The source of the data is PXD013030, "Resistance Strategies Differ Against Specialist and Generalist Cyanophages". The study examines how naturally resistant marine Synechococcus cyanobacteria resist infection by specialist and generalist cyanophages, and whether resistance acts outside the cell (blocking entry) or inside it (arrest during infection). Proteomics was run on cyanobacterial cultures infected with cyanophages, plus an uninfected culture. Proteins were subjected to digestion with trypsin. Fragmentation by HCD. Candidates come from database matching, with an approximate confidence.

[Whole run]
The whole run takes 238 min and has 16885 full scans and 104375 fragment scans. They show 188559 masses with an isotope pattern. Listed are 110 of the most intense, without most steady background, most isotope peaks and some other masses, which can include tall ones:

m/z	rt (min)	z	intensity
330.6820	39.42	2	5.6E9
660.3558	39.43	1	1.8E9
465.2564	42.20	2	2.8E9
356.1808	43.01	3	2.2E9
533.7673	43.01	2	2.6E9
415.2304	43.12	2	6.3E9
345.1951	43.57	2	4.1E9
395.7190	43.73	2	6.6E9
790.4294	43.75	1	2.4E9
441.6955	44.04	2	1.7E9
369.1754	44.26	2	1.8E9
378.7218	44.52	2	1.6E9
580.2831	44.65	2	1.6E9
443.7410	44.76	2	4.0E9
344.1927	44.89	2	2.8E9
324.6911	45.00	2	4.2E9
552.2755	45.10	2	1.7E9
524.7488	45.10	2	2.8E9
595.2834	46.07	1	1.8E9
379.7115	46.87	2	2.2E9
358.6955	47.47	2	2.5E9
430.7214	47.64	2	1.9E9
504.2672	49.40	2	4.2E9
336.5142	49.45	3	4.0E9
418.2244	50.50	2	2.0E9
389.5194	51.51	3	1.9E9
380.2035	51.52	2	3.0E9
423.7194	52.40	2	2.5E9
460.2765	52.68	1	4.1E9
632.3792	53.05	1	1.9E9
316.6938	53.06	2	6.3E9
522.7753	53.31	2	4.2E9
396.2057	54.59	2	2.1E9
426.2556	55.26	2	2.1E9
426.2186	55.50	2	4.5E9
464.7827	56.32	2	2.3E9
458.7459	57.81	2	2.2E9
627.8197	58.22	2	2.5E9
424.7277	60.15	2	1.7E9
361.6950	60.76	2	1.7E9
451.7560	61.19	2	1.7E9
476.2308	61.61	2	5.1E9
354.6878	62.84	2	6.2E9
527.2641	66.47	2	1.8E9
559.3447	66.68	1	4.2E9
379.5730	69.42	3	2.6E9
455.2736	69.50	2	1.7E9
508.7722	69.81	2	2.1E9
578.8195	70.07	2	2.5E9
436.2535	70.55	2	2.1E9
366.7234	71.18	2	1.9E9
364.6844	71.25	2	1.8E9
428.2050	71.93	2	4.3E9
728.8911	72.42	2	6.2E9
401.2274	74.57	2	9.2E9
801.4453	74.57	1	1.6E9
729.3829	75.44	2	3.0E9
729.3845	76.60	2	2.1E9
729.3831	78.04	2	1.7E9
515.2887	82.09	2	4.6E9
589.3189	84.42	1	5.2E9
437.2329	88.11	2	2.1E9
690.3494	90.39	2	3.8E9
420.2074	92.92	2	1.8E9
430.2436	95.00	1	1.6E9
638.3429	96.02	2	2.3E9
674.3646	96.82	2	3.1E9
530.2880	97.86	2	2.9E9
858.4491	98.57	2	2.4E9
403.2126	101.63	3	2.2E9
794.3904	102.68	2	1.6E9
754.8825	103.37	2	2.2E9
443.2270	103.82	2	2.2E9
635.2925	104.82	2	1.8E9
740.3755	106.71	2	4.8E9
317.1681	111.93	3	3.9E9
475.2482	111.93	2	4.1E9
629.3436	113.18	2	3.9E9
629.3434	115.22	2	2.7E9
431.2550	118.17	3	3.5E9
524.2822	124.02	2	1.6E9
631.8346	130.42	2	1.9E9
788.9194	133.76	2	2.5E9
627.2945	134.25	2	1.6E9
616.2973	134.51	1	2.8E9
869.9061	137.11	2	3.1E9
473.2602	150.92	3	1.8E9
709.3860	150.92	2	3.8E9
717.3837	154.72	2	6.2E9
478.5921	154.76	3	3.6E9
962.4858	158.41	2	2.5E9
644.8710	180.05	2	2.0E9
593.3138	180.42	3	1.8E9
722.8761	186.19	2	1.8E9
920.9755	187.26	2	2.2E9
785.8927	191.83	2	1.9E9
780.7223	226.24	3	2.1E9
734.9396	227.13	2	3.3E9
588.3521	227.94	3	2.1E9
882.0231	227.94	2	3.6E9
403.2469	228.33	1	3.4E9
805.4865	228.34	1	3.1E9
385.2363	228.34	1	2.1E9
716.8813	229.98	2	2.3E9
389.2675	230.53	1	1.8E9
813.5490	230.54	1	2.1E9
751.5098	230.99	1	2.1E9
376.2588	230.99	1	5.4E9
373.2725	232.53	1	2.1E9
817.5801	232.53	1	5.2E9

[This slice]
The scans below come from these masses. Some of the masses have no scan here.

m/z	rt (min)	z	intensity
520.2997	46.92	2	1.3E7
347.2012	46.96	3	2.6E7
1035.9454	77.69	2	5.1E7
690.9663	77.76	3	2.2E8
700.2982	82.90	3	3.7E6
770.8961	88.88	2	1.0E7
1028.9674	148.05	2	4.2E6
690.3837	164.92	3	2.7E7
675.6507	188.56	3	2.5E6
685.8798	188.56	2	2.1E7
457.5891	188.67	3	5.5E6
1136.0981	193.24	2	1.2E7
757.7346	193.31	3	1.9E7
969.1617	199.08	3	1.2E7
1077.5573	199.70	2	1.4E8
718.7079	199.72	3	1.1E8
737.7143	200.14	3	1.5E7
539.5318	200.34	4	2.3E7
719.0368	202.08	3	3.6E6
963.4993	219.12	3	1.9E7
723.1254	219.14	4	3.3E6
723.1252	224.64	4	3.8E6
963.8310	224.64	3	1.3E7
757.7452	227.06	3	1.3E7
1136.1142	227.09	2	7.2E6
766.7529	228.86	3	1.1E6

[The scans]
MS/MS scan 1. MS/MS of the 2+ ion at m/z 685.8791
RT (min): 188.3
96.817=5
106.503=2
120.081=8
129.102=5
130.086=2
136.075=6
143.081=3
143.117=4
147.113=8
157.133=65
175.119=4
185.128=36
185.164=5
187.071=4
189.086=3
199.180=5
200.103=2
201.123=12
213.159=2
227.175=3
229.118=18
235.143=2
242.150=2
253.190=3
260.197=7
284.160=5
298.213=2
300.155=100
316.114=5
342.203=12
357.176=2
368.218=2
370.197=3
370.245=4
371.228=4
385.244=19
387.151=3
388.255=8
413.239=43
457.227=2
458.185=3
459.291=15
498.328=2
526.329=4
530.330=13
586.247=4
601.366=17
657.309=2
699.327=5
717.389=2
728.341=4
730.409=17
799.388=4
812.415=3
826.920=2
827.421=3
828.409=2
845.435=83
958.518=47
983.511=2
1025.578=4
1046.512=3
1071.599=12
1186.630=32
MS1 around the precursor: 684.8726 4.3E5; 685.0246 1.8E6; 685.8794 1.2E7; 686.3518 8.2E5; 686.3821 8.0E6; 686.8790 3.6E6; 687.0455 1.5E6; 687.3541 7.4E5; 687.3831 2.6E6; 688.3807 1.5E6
Proposed sequence: AIDLIDEAAAQLK
Probability: 99%
Fragment ions: y1-H2O 129.102 | y1-NH3 130.086 | int AA 143.081 | y1 147.113 | a2 157.133 | b2 185.128 | int LI-CO 199.180 | int AQ 200.103 | int ID-CO 201.123 | int LI 227.175 | int ID 229.118 | int QL 242.150 | y2 260.197 | b3 300.155 | int DEA 316.114 | int IDL 342.203 | y3-H2O 370.245 | y3-NH3 371.228 | a4 385.244 | int DEAA 387.151 | y3 388.255 | b4 413.239 | int DLID 457.227 | y4 459.291 | y5 530.330 | y6 601.366 | y7 730.409 | y8-H2O 827.421 | y8-NH3 828.409 | y8 845.435 | y9 958.518 | b10 983.511 | y10 1071.599 | y11 1186.630

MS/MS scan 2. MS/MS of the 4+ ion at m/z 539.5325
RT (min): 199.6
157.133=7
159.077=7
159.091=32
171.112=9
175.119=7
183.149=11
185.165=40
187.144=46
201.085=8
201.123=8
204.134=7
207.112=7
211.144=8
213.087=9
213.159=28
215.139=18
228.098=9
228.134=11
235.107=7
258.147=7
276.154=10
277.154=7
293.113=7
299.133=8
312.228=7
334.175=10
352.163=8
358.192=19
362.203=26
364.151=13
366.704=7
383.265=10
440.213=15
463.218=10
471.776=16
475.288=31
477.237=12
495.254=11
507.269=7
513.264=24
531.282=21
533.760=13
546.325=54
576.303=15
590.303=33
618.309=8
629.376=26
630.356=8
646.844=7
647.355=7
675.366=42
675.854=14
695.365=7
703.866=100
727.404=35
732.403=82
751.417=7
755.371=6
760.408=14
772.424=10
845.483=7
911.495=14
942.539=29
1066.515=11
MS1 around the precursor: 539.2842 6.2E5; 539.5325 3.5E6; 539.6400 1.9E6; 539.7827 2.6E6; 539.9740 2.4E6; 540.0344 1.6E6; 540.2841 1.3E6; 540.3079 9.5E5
Proposed sequence: AEYLVDLPDINPSPVDLQR picked at isotope +1
Probability: 99%
Fragment ions: y1 175.119 | b2 201.085 | int NPS 299.133 | b3 364.151 | int PDIN 440.213 | b4 477.237 | y9++ 513.264 | y4 531.282 | b5 576.303 | y5 630.356 | y12++ 675.854 | y6 727.404 | y13++ 732.403 | y8 911.495

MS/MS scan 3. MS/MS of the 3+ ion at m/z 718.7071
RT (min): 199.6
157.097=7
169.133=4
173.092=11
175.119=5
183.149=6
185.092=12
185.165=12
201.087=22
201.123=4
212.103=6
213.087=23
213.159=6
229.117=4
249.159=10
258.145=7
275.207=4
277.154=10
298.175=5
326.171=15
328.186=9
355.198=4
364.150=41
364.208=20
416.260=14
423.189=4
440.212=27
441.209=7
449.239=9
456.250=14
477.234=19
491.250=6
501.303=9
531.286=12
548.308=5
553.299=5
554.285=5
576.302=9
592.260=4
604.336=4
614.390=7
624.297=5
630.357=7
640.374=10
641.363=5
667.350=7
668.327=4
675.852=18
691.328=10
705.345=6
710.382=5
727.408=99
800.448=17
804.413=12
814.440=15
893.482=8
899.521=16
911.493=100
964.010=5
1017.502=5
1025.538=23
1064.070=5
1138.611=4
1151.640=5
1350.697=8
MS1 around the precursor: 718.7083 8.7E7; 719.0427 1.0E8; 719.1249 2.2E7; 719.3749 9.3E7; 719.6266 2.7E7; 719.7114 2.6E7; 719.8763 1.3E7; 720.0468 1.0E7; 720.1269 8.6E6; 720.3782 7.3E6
Proposed sequence: AEYLVDLPDINPSPVDLQR
Probability: 99%
Fragment ions: int PS-CO 157.097 | a2 173.092 | y1 175.119 | int PS 185.092 | int LV-CO 185.165 | b2 201.087 | int DL-CO 201.123 | int NP 212.103 | int PD 213.087 | int LV 213.159 | int DL 229.117 | int YL-CO 249.159 | int YL 277.154 | int DLP 326.171 | int LVD 328.186 | b3 364.150 | y6++ 364.208 | y3 416.260 | int PDIN 440.212 | a4 449.239 | y8++ 456.250 | b4 477.234 | int YLVD 491.250 | y4 531.286 | a5 548.308 | int PVDLQ 553.299 | b5 576.302 | int PDINPS 624.297 | y5 630.357 | y12++ 675.852 | b6 691.328 | y6-NH3 710.382 | y6 727.408 | b7 804.413 | y7 814.440 | y8-H2O 893.482 | y8 911.493 | y9 1025.538 | y10 1138.611 | y12 1350.697

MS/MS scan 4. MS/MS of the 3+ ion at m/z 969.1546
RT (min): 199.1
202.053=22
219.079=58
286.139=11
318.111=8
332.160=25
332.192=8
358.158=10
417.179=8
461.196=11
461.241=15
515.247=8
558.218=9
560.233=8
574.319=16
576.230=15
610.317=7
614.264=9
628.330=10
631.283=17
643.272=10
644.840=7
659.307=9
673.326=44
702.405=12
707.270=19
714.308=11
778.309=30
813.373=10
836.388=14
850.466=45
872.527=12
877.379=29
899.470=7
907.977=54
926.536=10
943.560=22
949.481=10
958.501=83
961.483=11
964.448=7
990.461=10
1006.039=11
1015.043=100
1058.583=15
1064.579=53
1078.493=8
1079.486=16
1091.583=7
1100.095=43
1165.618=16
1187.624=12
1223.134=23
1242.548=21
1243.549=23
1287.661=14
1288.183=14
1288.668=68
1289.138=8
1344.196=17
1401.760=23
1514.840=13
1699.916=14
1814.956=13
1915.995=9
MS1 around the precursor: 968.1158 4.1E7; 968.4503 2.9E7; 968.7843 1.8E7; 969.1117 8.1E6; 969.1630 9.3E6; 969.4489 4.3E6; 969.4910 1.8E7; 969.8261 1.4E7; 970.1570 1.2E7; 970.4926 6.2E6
Proposed sequence: AM[+15.9949]LEDMAVLTN[+0.9840]GQLITEDAGLKLENAK
Probability: 99%
Fragment ions: b2 219.079 | int DMA 318.111 | b3 332.160 | y3 332.192 | int LED 358.158 | int DMAV 417.179 | b5-H2O 558.218 | y5 574.319 | b5 576.230 | b6-CH4SO 643.272 | y12++ 644.840 | b6 707.270 | b7-CH4SO 714.308 | b7 778.309 | y16++ 850.466 | y8 872.527 | b8 877.379 | y17-NH3++ 899.470 | y17++ 907.977 | y9-NH3 926.536 | y9 943.560 | y18++ 958.501 | b9 990.461 | y19-H2O++ 1006.039 | y19++ 1015.043 | y10 1058.583 | y20++ 1064.579 | y21-NH3++ 1091.583 | y21++ 1100.095 | y22++ 1165.618 | y11 1187.624 | y12 1288.668 | y25++ 1344.196 | y13 1401.760 | y14 1514.840 | y16 1699.916 | y17 1814.956 | y18 1915.995

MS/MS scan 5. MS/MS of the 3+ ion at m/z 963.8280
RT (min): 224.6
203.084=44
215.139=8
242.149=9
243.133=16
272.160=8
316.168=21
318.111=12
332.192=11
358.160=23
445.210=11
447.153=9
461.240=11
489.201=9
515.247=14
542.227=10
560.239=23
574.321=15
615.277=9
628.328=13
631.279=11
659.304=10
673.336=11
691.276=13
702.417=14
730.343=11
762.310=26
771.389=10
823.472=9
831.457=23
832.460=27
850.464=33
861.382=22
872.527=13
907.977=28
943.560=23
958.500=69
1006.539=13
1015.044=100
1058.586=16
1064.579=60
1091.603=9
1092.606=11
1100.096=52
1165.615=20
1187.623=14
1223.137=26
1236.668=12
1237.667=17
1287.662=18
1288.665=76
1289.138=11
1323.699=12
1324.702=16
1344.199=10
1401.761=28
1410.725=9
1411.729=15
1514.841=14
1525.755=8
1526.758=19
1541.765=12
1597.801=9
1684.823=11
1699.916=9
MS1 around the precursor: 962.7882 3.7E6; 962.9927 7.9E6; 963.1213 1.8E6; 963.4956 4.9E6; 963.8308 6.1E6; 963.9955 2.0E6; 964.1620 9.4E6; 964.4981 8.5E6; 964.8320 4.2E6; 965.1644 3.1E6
Relative to scan 4, the neutral mass is about 15.98 Da lighter. Recurring here: that scan's y16++, y17++, y18++, y19++, y20++, y21++, y22++ and y25++. Shifted by that mass: scan 4's b5 to 560.239, b6 to 691.276, b8 to 861.382.
Proposed sequence: AMLEDMAVLTN[+0.9840]GQLITEDAGLKLENAK
Probability: 99%
Fragment ions: b2 203.084 | int LT 215.139 | int QL 242.149 | int LE 243.133 | b3 316.168 | int DMA 318.111 | y3 332.192 | int LED 358.160 | b4 445.210 | int EDMA 447.153 | y4 461.240 | int MLED 489.201 | b5-H2O 542.227 | b5 560.239 | y5 574.321 | b6 691.276 | y6 702.417 | b7 762.310 | y16++ 850.464 | b8 861.382 | y8 872.527 | y17++ 907.977 | y9 943.560 | y18++ 958.500 | y19-NH3++ 1006.539 | y19++ 1015.044 | y10 1058.586 | y20++ 1064.579 | y21++ 1100.096 | y22++ 1165.615 | y11 1187.623 | y23++ 1223.137 | y24++ 1287.662 | y12 1288.665 | y25++ 1344.199 | y13 1401.761 | y14 1514.841 | b16-H2O 1684.823 | y16 1699.916

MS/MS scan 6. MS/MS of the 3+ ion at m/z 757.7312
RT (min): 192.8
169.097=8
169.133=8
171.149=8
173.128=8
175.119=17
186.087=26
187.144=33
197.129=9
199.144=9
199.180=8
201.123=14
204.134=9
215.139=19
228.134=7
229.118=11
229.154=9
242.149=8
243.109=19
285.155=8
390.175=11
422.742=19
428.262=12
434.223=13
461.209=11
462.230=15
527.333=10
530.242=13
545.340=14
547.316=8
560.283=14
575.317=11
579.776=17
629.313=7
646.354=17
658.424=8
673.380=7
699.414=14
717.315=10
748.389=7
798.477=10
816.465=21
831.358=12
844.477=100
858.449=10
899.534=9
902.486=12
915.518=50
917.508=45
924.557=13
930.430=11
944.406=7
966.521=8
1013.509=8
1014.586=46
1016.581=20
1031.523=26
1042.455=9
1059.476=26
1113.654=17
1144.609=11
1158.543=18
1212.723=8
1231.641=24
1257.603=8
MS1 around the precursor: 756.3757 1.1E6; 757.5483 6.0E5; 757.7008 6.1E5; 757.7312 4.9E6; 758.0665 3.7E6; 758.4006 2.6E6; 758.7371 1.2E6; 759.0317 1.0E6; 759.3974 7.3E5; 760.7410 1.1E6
Proposed sequence: TIQDMQNVEVVVAPSLLTEGK
Probability: 99%
Fragment ions: int AP 169.097 | int VV-CO 171.149 | int SL-CO 173.128 | a2 187.144 | b2-H2O 197.129 | int VV 199.144 | int SL 201.123 | y2 204.134 | b2 215.139 | int VE 229.118 | int IQ 242.149 | int QN 243.109 | y8++ 422.742 | y4 434.223 | y5 547.316 | b6 717.315 | b7 831.358 | y8 844.477 | y9 915.518 | b8 930.430 | y10 1014.586 | b9-NH3 1042.455 | b9 1059.476 | y11 1113.654 | b10 1158.543 | y12 1212.723 | b11 1257.603
Looks chimeric with: ANVSIEEEVDGLIK (2+, m/z 758.40): b2 186.087 | b3 285.155 | y8 902.486 | y9 1031.523 | y10 1144.609 | y11 1231.641

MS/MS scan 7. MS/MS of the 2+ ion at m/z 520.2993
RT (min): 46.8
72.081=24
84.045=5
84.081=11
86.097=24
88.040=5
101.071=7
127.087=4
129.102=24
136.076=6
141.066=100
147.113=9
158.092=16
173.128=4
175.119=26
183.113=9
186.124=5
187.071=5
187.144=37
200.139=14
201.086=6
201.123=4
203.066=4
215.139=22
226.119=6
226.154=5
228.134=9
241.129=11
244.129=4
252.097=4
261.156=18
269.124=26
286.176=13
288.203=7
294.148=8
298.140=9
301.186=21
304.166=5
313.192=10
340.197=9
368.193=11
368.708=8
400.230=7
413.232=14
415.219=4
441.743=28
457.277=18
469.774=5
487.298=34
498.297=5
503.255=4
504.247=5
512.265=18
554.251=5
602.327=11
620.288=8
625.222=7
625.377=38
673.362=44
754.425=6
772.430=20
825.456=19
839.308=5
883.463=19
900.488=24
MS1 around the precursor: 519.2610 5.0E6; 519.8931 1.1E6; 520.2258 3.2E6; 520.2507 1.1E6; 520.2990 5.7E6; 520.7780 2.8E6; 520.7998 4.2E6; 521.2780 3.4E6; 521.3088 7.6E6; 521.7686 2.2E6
Proposed sequence: TLAEPKPQR
Probability: 99%
Fragment ions: imm. E-H2O 84.045 | imm. K-NH3 84.081 | imm. L/I 86.097 | imm. Q 101.071 | y1-NH3 158.092 | y1 175.119 | a2 187.144 | b2 215.139 | b3 286.176 | int AEP 298.140 | y5++ 313.192 | y6-H2O++ 368.708 | y3 400.230 | y7++ 413.232 | b4 415.219 | y8++ 469.774 | y5 625.377 | y6 754.425 | y7 825.456

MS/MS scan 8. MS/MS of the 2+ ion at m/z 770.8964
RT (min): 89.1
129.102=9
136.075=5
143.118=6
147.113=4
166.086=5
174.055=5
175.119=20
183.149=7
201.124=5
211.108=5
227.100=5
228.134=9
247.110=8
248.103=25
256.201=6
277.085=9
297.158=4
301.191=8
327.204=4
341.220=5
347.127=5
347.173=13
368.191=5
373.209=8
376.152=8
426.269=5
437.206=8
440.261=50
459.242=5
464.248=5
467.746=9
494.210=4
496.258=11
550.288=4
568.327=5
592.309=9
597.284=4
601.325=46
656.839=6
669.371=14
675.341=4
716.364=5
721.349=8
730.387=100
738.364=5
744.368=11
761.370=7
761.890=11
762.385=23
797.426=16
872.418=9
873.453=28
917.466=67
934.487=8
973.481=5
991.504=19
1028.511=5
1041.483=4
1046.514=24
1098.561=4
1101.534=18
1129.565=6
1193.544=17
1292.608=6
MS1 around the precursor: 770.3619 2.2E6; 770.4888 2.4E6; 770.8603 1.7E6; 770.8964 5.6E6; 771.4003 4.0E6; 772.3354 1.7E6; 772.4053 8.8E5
Proposed sequence: [-17.0265]-QVEPLGHQTQPPAR
Probability: 99%
Fragment ions: y1 175.119 | b2 211.108 | b4 437.206 | y4 440.261 | y8-NH3++ 459.242 | y8++ 467.746 | y9++ 496.258 | b5 550.288 | y5 568.327 | y11++ 601.325 | y12-H2O++ 656.839 | y6 669.371 | b13-NH3++ 675.341 | b7 744.368 | precursor-H2O++ 761.890 | precursor-NH3++ 762.385 | y7 797.426 | b8 872.418 | y8-NH3 917.466 | y8 934.487 | b9 973.481 | y9 991.504 | b10 1101.534

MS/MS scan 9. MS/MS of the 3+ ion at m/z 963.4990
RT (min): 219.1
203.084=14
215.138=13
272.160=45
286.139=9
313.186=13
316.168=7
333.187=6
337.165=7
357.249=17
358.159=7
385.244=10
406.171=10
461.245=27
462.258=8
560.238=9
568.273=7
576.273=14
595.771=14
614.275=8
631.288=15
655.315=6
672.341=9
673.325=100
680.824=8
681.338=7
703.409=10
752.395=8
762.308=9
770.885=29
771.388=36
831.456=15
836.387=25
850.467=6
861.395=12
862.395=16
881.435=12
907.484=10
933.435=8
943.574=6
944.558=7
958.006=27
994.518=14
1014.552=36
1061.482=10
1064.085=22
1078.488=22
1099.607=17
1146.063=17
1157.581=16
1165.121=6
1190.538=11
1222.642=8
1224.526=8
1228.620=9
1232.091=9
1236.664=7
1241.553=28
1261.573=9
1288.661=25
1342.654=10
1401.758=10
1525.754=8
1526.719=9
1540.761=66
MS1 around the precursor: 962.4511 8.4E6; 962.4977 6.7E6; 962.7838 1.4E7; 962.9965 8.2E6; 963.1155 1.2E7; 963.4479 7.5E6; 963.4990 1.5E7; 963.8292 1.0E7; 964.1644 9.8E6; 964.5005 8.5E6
Relative to scan 5, this peptide measures about 0.99 Da lighter. Shared peaks include scan 5's b2, b3, b5, b7, b8, y12, y13 and y16++. Moved by the same mass, divided by the ion's charge: that scan's y17++ to 907.484, y18++ to 958.006, y19++ to 1014.552, y20++ to 1064.085, y21++ to 1099.607.
Proposed sequence: AMLEDMAVLTNGQLITEDAGLKLENAK
Probability: 99%
Fragment ions: b2 203.084 | b3 316.168 | int LED 358.159 | int AVLT 385.244 | b5 560.238 | b7 762.308 | y16++ 850.467 | b8 861.395 | y17++ 907.484 | y18++ 958.006 | y19++ 1014.552 | y20++ 1064.085 | y21++ 1099.607 | y22++ 1165.121 | y23++ 1222.642 | y12 1288.661 | y13 1401.758

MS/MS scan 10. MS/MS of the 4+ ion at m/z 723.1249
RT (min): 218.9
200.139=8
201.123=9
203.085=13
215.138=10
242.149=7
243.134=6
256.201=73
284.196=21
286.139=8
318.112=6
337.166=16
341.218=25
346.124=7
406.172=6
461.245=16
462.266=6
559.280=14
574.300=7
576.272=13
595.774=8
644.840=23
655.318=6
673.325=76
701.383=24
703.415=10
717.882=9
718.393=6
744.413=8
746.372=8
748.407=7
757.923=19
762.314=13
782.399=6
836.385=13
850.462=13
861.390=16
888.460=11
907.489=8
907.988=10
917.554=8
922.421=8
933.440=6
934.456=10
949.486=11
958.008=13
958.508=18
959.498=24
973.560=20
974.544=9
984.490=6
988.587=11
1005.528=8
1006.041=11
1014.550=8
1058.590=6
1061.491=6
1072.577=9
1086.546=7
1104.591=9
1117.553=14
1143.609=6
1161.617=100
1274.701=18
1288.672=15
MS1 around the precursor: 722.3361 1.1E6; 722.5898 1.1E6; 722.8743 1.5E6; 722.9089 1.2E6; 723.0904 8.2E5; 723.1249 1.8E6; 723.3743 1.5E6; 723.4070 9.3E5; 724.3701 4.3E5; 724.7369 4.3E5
Proposed sequence: AMLEDMAVLTNGQLITEDAGLKLENAK picked at isotope +1
Probability: 90%
Fragment ions: y2-H2O 200.139 | y2-NH3 201.123 | b2 203.085 | int AGL 242.149 | int AVL 284.196 | int DMA 318.112 | int TED 346.124 | y12++ 644.840 | y13++ 701.383 | y14++ 757.923 | b7 762.314 | y16++ 850.462 | b8 861.390 | y17++ 907.489 | y17++ M+1 907.988 | y18++ 958.008 | y18++ M+1 958.508 | y19-NH3++ 1006.041 | y19++ 1014.550 | y10 1058.590 | y12 1288.672

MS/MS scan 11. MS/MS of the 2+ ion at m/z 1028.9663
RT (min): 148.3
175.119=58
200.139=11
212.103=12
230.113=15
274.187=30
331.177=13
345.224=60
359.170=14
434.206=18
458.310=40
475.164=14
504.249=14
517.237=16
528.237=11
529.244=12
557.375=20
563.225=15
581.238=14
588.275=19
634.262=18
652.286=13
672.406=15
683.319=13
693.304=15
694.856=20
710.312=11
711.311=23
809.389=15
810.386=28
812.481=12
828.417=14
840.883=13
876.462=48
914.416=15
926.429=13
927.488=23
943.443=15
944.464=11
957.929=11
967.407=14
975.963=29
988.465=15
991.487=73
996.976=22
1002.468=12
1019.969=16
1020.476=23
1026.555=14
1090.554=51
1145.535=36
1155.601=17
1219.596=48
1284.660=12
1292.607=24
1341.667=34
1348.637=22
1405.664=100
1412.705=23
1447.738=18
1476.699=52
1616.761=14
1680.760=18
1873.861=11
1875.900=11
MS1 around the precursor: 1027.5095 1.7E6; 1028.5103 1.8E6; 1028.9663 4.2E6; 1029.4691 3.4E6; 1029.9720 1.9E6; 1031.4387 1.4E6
Proposed sequence: AASFGM[+15.9949]AGEEVDGM[+15.9949]DVLAVR
Probability: 99%
Fragment ions: y1 175.119 | b3-H2O 212.103 | b3 230.113 | y2 274.187 | y3 345.224 | b4-H2O 359.170 | b5 434.206 | y4 458.310 | b6-CH4SO 517.237 | y5 557.375 | b6-H2O 563.225 | b6 581.238 | b7-CH4SO 588.275 | b7-H2O 634.262 | y6 672.406 | y16++ 840.883 | y8 876.462 | y17++ 914.416 | y9-CH4SO 927.488 | y18++ 957.929 | y9 991.487 | precursor-CH4SO++ 996.976 | precursor-H2O++ 1019.969 | precursor-H2O++ M+1 1020.476 | y10-CH4SO 1026.555 | y10 1090.554 | y11-CH4SO 1155.601 | y11 1219.596 | y13-CH4SO 1341.667 | y12 1348.637 | y13 1405.664 | y14-CH4SO 1412.705 | y14 1476.699 | y16-CH4SO 1616.761 | y16 1680.760

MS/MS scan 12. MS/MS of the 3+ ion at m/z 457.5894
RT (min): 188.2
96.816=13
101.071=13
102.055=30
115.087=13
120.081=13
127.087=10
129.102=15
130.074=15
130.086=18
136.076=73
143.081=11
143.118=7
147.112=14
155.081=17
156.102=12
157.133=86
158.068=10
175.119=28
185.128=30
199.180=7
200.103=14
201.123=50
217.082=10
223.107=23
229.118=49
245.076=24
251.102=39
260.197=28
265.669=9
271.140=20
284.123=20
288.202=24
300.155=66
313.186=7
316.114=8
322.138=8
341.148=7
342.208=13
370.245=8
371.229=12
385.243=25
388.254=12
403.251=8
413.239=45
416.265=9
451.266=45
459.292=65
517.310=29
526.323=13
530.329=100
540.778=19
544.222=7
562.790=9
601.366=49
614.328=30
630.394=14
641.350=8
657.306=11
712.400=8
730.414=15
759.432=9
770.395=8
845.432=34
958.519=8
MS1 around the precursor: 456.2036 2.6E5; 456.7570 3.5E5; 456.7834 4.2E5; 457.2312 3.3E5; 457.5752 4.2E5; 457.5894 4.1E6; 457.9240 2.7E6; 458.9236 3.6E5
Same neutral mass as scan 1, at another charge and at about the same time. The peaks in common include scan 1's y2, y3, y4, y5, y6, y7, y8 and y9.
Proposed sequence: AIDLIDEAAAQLK
Probability: 99%
Fragment ions: imm. Q 101.071 | imm. E 102.055 | int AA-CO 115.087 | y1-H2O 129.102 | y1-NH3 130.086 | int AA 143.081 | y1 147.112 | a2 157.133 | b2 185.128 | int AQ 200.103 | int ID-CO 201.123 | int DE-CO 217.082 | int ID 229.118 | int DE 245.076 | y2 260.197 | y5++ 265.669 | int AAQ 271.140 | b3 300.155 | int AQL 313.186 | int DEA 316.114 | y3-H2O 370.245 | y3-NH3 371.229 | a4 385.243 | y3 388.254 | b4 413.239 | y4 459.292 | b5 526.323 | y5 530.329 | y6 601.366 | b6 641.350 | y7-H2O 712.400 | y7 730.414 | b7 770.395 | y8 845.432 | y9 958.519

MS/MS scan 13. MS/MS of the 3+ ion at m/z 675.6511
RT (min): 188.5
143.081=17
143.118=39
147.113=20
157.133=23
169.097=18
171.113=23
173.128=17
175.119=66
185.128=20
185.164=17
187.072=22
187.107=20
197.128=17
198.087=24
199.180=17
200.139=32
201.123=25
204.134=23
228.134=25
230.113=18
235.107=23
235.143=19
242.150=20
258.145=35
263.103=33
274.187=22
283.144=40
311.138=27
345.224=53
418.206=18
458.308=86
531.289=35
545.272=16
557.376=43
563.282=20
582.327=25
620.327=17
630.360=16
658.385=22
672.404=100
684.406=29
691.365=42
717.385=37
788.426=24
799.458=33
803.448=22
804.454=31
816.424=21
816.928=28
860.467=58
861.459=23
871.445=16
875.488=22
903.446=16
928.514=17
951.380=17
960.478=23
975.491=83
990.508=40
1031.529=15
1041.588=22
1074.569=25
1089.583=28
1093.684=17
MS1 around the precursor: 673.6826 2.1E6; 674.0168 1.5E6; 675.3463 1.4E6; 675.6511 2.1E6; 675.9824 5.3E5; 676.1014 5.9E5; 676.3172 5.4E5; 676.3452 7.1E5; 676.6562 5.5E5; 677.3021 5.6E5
Compared with scan 11, the neutral mass is about 31.99 Da lighter. Recurring here: that scan's b3, y1, y2, y3, y4, y5 and y6.
Proposed sequence: AASFGMAGEEVDGMDVLAVR
Probability: 99%
Fragment ions: b2 143.081 | y1 175.119 | b3 230.113 | y2 274.187 | y3 345.224 | y4 458.308 | y5 557.376 | y6 672.404 | y7 803.448 | y8 860.467 | b10 951.380 | y9 975.491 | y10 1074.569

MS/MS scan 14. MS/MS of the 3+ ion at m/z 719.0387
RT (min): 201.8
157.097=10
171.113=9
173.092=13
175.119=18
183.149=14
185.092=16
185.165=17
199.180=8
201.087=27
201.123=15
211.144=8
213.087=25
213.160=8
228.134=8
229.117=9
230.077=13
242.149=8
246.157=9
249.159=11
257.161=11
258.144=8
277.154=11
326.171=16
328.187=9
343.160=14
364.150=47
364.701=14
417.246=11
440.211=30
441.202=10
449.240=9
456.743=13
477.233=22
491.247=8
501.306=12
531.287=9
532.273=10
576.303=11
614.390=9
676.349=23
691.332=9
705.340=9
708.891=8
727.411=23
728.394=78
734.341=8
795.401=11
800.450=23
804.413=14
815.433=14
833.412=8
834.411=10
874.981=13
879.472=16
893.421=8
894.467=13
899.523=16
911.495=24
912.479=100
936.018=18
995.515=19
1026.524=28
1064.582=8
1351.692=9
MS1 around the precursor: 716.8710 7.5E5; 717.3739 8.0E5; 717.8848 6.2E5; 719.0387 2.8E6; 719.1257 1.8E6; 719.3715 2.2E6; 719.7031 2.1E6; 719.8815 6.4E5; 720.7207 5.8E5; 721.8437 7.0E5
Against scan 3, this peptide measures about 0.99 Da heavier. Shared peaks include scan 3's b2, b3, b4, b5, b6, b7 and y1. Moved by the same mass, divided by the ion's charge: scan 3's y3 to 417.246, y4 to 532.273, y6 to 728.394, y6++ to 364.701, y7 to 815.433.
Proposed sequence: AEYLVDLPDINPSPVDLQ[+0.9840]R
Probability: 98%
Fragment ions: int PS-CO 157.097 | a2 173.092 | y1 175.119 | int LP-CO 183.149 | int PS 185.092 | int LV-CO 185.165 | b2 201.087 | int DL-CO 201.123 | int LP 211.144 | int PD 213.087 | int LV 213.160 | int IN 228.134 | int DL 229.117 | int YL-CO 249.159 | int YL 277.154 | int DLP 326.171 | int LVD 328.187 | int DIN 343.160 | b3 364.150 | y6++ 364.701 | y3 417.246 | int PDIN 440.211 | a4 449.240 | y8++ 456.743 | b4 477.233 | int YLVD 491.247 | y4 532.273 | b5 576.303 | y12++ 676.349 | b6 691.332 | y6 728.394 | b7 804.413 | y7 815.433 | y8-H2O 894.467 | y8 912.479 | y9 1026.524 | y12 1351.692

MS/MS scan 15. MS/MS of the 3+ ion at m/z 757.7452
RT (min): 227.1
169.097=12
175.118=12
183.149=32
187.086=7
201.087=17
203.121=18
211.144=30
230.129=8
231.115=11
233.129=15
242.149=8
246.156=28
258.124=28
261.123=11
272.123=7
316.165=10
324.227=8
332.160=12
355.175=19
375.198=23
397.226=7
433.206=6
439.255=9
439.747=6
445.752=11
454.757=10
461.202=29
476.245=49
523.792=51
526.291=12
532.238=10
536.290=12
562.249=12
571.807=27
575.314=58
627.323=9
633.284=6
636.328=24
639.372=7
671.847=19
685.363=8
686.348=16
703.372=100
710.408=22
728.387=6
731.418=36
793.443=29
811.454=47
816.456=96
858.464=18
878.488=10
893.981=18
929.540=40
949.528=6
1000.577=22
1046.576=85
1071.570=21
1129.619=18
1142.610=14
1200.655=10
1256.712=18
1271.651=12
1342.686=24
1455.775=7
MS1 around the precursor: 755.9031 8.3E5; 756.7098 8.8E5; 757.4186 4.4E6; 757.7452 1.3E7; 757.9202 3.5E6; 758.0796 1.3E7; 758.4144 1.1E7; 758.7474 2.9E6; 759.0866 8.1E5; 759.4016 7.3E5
Proposed sequence: PLLN[+0.9840]SLATPYAEALLQVTEAR
Probability: 99%
Fragment ions: y1 175.118 | a2 183.149 | int AE 201.087 | b2 211.144 | int PY-CO 233.129 | int LQ 242.149 | y2 246.156 | int PY 261.123 | int AEA 272.123 | b3 324.227 | int PYA 332.160 | y3 375.198 | int ATPY 433.206 | b4 439.255 | int PYAE 461.202 | y4 476.245 | b5 526.291 | int PYAEA 532.238 | y5 575.314 | b6 639.372 | y6-H2O 685.363 | y6-NH3 686.348 | y6 703.372 | b7 710.408 | b8-H2O 793.443 | b8 811.454 | y7 816.456 | y8 929.540 | y9 1000.577 | b10 1071.570 | y10 1129.619 | b11 1142.610 | y11 1200.655 | b12 1271.651 | b13 1342.686 | b14 1455.775

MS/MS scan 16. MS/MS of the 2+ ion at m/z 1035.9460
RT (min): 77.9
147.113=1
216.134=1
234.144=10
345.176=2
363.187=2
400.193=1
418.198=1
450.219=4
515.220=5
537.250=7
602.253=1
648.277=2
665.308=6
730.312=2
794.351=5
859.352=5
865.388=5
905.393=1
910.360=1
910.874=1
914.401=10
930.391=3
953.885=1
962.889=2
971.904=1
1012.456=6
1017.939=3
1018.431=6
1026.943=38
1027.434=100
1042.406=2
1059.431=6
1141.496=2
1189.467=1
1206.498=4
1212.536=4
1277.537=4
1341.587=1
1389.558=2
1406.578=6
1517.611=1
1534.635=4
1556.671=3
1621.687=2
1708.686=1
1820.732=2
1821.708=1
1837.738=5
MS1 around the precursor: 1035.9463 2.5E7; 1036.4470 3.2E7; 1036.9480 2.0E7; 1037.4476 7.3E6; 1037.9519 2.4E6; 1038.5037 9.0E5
Proposed sequence: QDRDSGAEAEFAEQSSESK
Probability: 99%
Fragment ions: y1 147.113 | y2-H2O 216.134 | y2 234.144 | y3-H2O 345.176 | y3 363.187 | b3 400.193 | y4 450.219 | b4 515.220 | y5 537.250 | b5 602.253 | y6-NH3 648.277 | y6 665.308 | b7 730.312 | y7 794.351 | b8 859.352 | y8 865.388 | y17-H2O++ 905.393 | y17++ 914.401 | b9 930.391 | b18-H2O++ 953.885 | b18++ 962.889 | y9 1012.456 | precursor-H2O++ 1026.943 | precursor-NH3++ 1027.434 | b10-NH3 1042.406 | b10 1059.431 | y10 1141.496 | b11-NH3 1189.467 | b11 1206.498 | y11 1212.536 | b12 1277.537 | y12 1341.587 | b13-NH3 1389.558 | b13 1406.578 | b14-NH3 1517.611 | b14 1534.635 | y15 1556.671 | b16 1708.686 | b17-NH3 1820.732 | b17 1837.738

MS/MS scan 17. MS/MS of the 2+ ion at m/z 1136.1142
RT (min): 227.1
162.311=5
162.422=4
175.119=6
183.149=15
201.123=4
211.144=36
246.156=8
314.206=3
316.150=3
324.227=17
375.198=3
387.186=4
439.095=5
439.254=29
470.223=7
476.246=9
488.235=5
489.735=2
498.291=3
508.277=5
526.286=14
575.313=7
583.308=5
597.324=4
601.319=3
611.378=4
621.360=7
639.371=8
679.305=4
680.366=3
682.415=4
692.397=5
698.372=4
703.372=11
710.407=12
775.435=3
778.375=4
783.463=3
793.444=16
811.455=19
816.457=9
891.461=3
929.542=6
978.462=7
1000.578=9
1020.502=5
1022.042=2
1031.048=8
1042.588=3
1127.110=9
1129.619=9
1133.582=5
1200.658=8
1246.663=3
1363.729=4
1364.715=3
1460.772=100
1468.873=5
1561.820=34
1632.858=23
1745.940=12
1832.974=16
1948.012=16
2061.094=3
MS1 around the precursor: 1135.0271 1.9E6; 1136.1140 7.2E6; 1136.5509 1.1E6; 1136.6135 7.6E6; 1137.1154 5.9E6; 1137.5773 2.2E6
Same neutral mass as scan 15, at another charge and at about the same time. The peaks in common include scan 15's y4, y5, y6, y7, y8, y9, y10 and y11.
Proposed sequence: PLLN[+0.9840]SLATPYAEALLQVTEAR
Probability: 99%
Fragment ions: y1 175.119 | a2 183.149 | int SL 201.123 | b2 211.144 | y2 246.156 | int LN[+0.9840]S 316.150 | b3 324.227 | y3 375.198 | int N[+0.9840]SLA 387.186 | b4 439.254 | y4 476.246 | a5 498.291 | b5-H2O 508.277 | b5 526.286 | y5 575.313 | a6 611.378 | b6-H2O 621.360 | b6 639.371 | a7 682.415 | b7-H2O 692.397 | y6 703.372 | b7 710.407 | a8 783.463 | b8-H2O 793.444 | b8 811.455 | y7 816.457 | y8 929.542 | y9 1000.578 | y19-H2O++ 1022.042 | y19++ 1031.048 | precursor-H2O++ 1127.110 | y10 1129.619 | y11 1200.658 | y12 1363.729 | y13 1460.772 | y14 1561.820 | y15 1632.858 | y16 1745.940 | y17 1832.974 | y18 1948.012 | y19 2061.094

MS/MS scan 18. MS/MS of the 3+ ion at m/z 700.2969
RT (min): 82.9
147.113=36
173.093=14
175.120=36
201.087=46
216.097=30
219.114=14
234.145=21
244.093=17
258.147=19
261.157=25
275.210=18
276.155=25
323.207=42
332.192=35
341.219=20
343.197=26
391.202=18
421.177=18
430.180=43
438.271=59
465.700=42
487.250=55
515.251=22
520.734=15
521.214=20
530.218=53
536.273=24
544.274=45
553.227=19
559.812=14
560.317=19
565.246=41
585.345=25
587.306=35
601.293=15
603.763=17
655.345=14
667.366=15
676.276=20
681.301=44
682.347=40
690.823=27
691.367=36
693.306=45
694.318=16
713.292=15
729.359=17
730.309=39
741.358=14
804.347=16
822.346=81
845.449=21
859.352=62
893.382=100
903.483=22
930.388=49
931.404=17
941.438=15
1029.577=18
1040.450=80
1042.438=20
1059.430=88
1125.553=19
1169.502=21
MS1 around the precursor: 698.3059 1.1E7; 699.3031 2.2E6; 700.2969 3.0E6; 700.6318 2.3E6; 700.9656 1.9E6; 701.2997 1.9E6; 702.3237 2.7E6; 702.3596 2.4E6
Proposed sequence: QDRDSGAEAEFAEQS[+27.9949]SESK
Probability: 50%
Alternative assignments: QDRDSGAEAEFAEQSS[+27.9949]ESK [40%]
Same sequence; the site is what is uncertain.
Fragment ions, assuming the first: y1 147.113 | y3-H2O++ 173.093 | int AE 201.087 | a2 216.097 | int FA 219.114 | y2 234.145 | b2 244.093 | b8-H2O++ 421.177 | b8++ 430.180 | b9++ 465.700 | y9++ 520.734 | b10-H2O++ 521.214 | b10++ 530.218 | y5 565.246 | y6-NH3 676.276 | y6 693.306 | b7-NH3 713.292 | b7 730.309 | y7-H2O 804.347 | y7 822.346 | b8 859.352 | y8 893.382 | b9 930.388 | y9 1040.450 | b10 1059.430 | y10 1169.502

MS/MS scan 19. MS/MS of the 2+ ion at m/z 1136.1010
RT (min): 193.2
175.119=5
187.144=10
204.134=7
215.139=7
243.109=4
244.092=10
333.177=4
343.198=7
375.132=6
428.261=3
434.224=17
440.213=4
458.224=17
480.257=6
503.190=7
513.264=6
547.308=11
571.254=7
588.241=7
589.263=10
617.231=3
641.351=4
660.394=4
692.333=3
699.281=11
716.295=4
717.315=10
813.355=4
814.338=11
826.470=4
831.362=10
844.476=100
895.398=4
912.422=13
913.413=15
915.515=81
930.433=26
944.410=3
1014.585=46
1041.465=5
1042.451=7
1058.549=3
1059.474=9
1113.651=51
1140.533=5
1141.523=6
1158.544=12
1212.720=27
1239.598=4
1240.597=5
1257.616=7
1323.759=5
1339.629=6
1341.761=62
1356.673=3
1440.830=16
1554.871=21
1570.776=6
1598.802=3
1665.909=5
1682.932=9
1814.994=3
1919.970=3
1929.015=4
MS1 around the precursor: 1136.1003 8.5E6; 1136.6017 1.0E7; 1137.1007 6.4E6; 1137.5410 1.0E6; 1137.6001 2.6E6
Same neutral mass as scan 6, at another charge and at about the same time. The peaks in common include scan 6's y2, y4, y5, y8, y9, y10, y11 and y12.
Proposed sequence: TIQDMQNVEVVVAPSLLTEGK
Probability: 99%
Fragment ions: a2 187.144 | y2 204.134 | b2 215.139 | int QN 243.109 | int QD 244.092 | y3 333.177 | b3 343.198 | int QDM 375.132 | y4 434.224 | b4-H2O 440.213 | b4 458.224 | int QDMQ 503.190 | y5 547.308 | b5-H2O 571.254 | b5 589.263 | int PSLLTE 641.351 | y6 660.394 | b7-H2O 813.355 | b7-NH3 814.338 | y8-H2O 826.470 | b7 831.362 | y8 844.476 | b8-H2O 912.422 | b8-NH3 913.413 | y9 915.515 | b8 930.433 | y10 1014.585 | b9-H2O 1041.465 | b9-NH3 1042.451 | b9 1059.474 | y11 1113.651 | b10-H2O 1140.533 | b10-NH3 1141.523 | b10 1158.544 | y12 1212.720 | b11-H2O 1239.598 | b11-NH3 1240.597 | b11 1257.616 | y13-H2O 1323.759 | y13 1341.761 | b12 1356.673 | y14 1440.830 | y15 1554.871 | y16-NH3 1665.909 | y16 1682.932

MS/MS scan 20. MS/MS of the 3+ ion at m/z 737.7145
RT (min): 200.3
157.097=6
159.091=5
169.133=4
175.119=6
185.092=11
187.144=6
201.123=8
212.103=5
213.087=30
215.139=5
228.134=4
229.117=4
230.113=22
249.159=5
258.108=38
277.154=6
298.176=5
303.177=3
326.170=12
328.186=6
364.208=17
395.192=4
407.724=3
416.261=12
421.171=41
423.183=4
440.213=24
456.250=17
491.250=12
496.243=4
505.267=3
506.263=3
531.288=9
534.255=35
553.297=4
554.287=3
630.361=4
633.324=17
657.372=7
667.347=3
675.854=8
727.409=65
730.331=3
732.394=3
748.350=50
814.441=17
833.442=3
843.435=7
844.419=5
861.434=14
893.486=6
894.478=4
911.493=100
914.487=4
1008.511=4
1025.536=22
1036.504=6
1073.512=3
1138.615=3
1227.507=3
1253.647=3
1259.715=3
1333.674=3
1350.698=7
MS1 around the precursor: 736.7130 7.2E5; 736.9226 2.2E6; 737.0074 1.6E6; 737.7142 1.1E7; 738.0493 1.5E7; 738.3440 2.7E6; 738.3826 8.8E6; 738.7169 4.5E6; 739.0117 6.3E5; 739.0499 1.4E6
Compared with scan 3, the neutral mass is about 57.02 Da heavier. The peaks in common include scan 3's y6++, y7, y8, y8++, y9, y10, y12 and y12++. Moved by the same mass: that scan's b2 to 258.108, b3 to 421.171, b4 to 534.255, b5 to 633.324, b6 to 748.350.
Proposed sequence: [+57.0215]-AEYLVDLPDINPSPVDLQR
Probability: 70%
Fragment ions: int PS-CO 157.097 | y1 175.119 | int PS 185.092 | int DL-CO 201.123 | int NP 212.103 | int PD 213.087 | int IN 228.134 | int DL 229.117 | a2 230.113 | int YL-CO 249.159 | b2 258.108 | int YL 277.154 | y2 303.177 | int DLP 326.170 | int LVD 328.186 | y6++ 364.208 | y7++ 407.724 | y3 416.261 | b3 421.171 | int PDIN 440.213 | y8++ 456.250 | int YLVD 491.250 | int EYLV 505.267 | a4 506.263 | y4 531.288 | b4 534.255 | int PVDLQ 553.297 | y5 630.361 | b5 633.324 | y12++ 675.854 | y6 727.409 | y13++ 732.394 | b6 748.350 | y7 814.441 | a7 833.442 | b7 861.434 | y8-H2O 893.486 | y8 911.493 | y9-NH3 1008.511 | y9 1025.536 | b9 1073.512 | y10 1138.615 | y11 1253.647 | y12-NH3 1333.674 | y12 1350.698

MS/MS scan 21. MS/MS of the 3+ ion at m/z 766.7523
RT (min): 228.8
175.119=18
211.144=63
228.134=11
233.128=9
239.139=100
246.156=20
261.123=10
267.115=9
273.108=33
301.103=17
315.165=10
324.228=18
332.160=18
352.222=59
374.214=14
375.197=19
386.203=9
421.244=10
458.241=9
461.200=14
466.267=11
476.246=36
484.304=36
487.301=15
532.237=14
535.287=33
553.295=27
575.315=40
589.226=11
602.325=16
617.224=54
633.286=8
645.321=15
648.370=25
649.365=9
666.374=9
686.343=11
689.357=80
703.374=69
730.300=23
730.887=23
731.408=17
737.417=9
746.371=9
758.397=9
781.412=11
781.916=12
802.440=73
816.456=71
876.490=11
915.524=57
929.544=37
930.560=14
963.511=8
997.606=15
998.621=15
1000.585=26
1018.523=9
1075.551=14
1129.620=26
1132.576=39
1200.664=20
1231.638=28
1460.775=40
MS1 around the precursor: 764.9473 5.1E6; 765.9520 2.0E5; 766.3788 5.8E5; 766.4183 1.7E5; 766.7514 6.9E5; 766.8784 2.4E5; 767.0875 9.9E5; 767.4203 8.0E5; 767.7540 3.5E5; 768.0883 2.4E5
Relative to scan 17, the neutral mass is about 27.02 Da heavier. The peaks in common include scan 17's y5, y6, y7, y8, y9, y10, y11 and y13. Shifted by that mass: that scan's b4 to 466.267, b5 to 553.295, b7 to 737.417.
Proposed sequence: [+27.9949]-PLLNSLATPYAEALLQVTEAR
Probability: 55%
Alternative assignments: PLLNS[+27.9949]LATPYAEALLQVTEAR [30%]
Same sequence; the site is what is uncertain.
Fragment ions, assuming the first: y1 175.119 | a2 211.144 | int LN 228.134 | int PY-CO 233.128 | b2 239.139 | y2 246.156 | int PY 261.123 | int LNS 315.165 | a3 324.228 | int PYA 332.160 | b3 352.222 | y3 375.197 | int NSLA 386.203 | y4-H2O 458.241 | int PYAE 461.200 | b4 466.267 | y4 476.246 | int PYAEA 532.237 | b5-H2O 535.287 | b5 553.295 | y5 575.315 | int PYAEAL 645.321 | b6-H2O 648.370 | b6 666.374 | y6-NH3 686.343 | y6 703.374 | y13++ 730.887 | b7 737.417 | y14++ 781.412 | y14++ M+1 781.916 | y7 816.456 | y8 929.544 | y9 1000.585 | y10 1129.620 | y11 1200.664 | y13 1460.775

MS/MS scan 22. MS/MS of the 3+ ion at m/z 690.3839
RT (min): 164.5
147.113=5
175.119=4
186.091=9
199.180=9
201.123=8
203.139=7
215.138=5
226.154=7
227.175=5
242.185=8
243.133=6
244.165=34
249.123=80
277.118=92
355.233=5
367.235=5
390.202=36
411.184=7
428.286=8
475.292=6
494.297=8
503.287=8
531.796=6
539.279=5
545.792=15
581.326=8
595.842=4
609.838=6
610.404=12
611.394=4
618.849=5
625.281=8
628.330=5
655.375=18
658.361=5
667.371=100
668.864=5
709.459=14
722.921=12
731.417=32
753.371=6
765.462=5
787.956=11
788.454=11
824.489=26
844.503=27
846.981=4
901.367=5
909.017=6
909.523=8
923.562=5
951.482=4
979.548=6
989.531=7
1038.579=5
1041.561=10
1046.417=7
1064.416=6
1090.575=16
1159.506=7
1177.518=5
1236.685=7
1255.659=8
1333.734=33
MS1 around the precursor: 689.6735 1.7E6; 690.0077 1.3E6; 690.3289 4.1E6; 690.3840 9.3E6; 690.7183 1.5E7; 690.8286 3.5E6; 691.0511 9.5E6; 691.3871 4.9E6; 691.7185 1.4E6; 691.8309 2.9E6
Proposed sequence: not identified

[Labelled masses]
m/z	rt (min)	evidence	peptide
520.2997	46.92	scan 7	TLAEPKPQR
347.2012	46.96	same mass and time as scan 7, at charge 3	TLAEPKPQR
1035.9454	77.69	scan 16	QDRDSGAEAEFAEQSSESK
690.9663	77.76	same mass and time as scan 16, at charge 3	QDRDSGAEAEFAEQSSESK
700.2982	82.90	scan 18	QDRDSGAEAEFAEQS[+27.9949]SESK (site uncertain)
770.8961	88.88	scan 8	[-17.0265]-QVEPLGHQTQPPAR
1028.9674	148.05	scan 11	AASFGM[+15.9949]AGEEVDGM[+15.9949]DVLAVR
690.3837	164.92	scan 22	no label
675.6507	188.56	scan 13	AASFGMAGEEVDGMDVLAVR
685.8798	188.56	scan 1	AIDLIDEAAAQLK
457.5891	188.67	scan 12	AIDLIDEAAAQLK
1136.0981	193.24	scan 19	TIQDMQNVEVVVAPSLLTEGK
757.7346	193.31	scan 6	TIQDMQNVEVVVAPSLLTEGK
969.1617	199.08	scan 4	AM[+15.9949]LEDMAVLTN[+0.9840]GQLITEDAGLKLENAK
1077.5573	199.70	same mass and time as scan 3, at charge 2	AEYLVDLPDINPSPVDLQR
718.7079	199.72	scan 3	AEYLVDLPDINPSPVDLQR
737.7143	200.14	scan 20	[+57.0215]-AEYLVDLPDINPSPVDLQR (uncertain)
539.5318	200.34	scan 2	AEYLVDLPDINPSPVDLQR picked at isotope +1
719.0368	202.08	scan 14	AEYLVDLPDINPSPVDLQ[+0.9840]R
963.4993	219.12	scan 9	AMLEDMAVLTNGQLITEDAGLKLENAK
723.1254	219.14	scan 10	AMLEDMAVLTNGQLITEDAGLKLENAK picked at isotope +1
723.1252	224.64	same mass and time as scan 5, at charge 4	AMLEDMAVLTN[+0.9840]GQLITEDAGLKLENAK
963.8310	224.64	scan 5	AMLEDMAVLTN[+0.9840]GQLITEDAGLKLENAK
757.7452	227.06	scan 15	PLLN[+0.9840]SLATPYAEALLQVTEAR
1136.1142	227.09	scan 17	PLLN[+0.9840]SLATPYAEALLQVTEAR
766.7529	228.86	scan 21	[+27.9949]-PLLNSLATPYAEALLQVTEAR (site uncertain)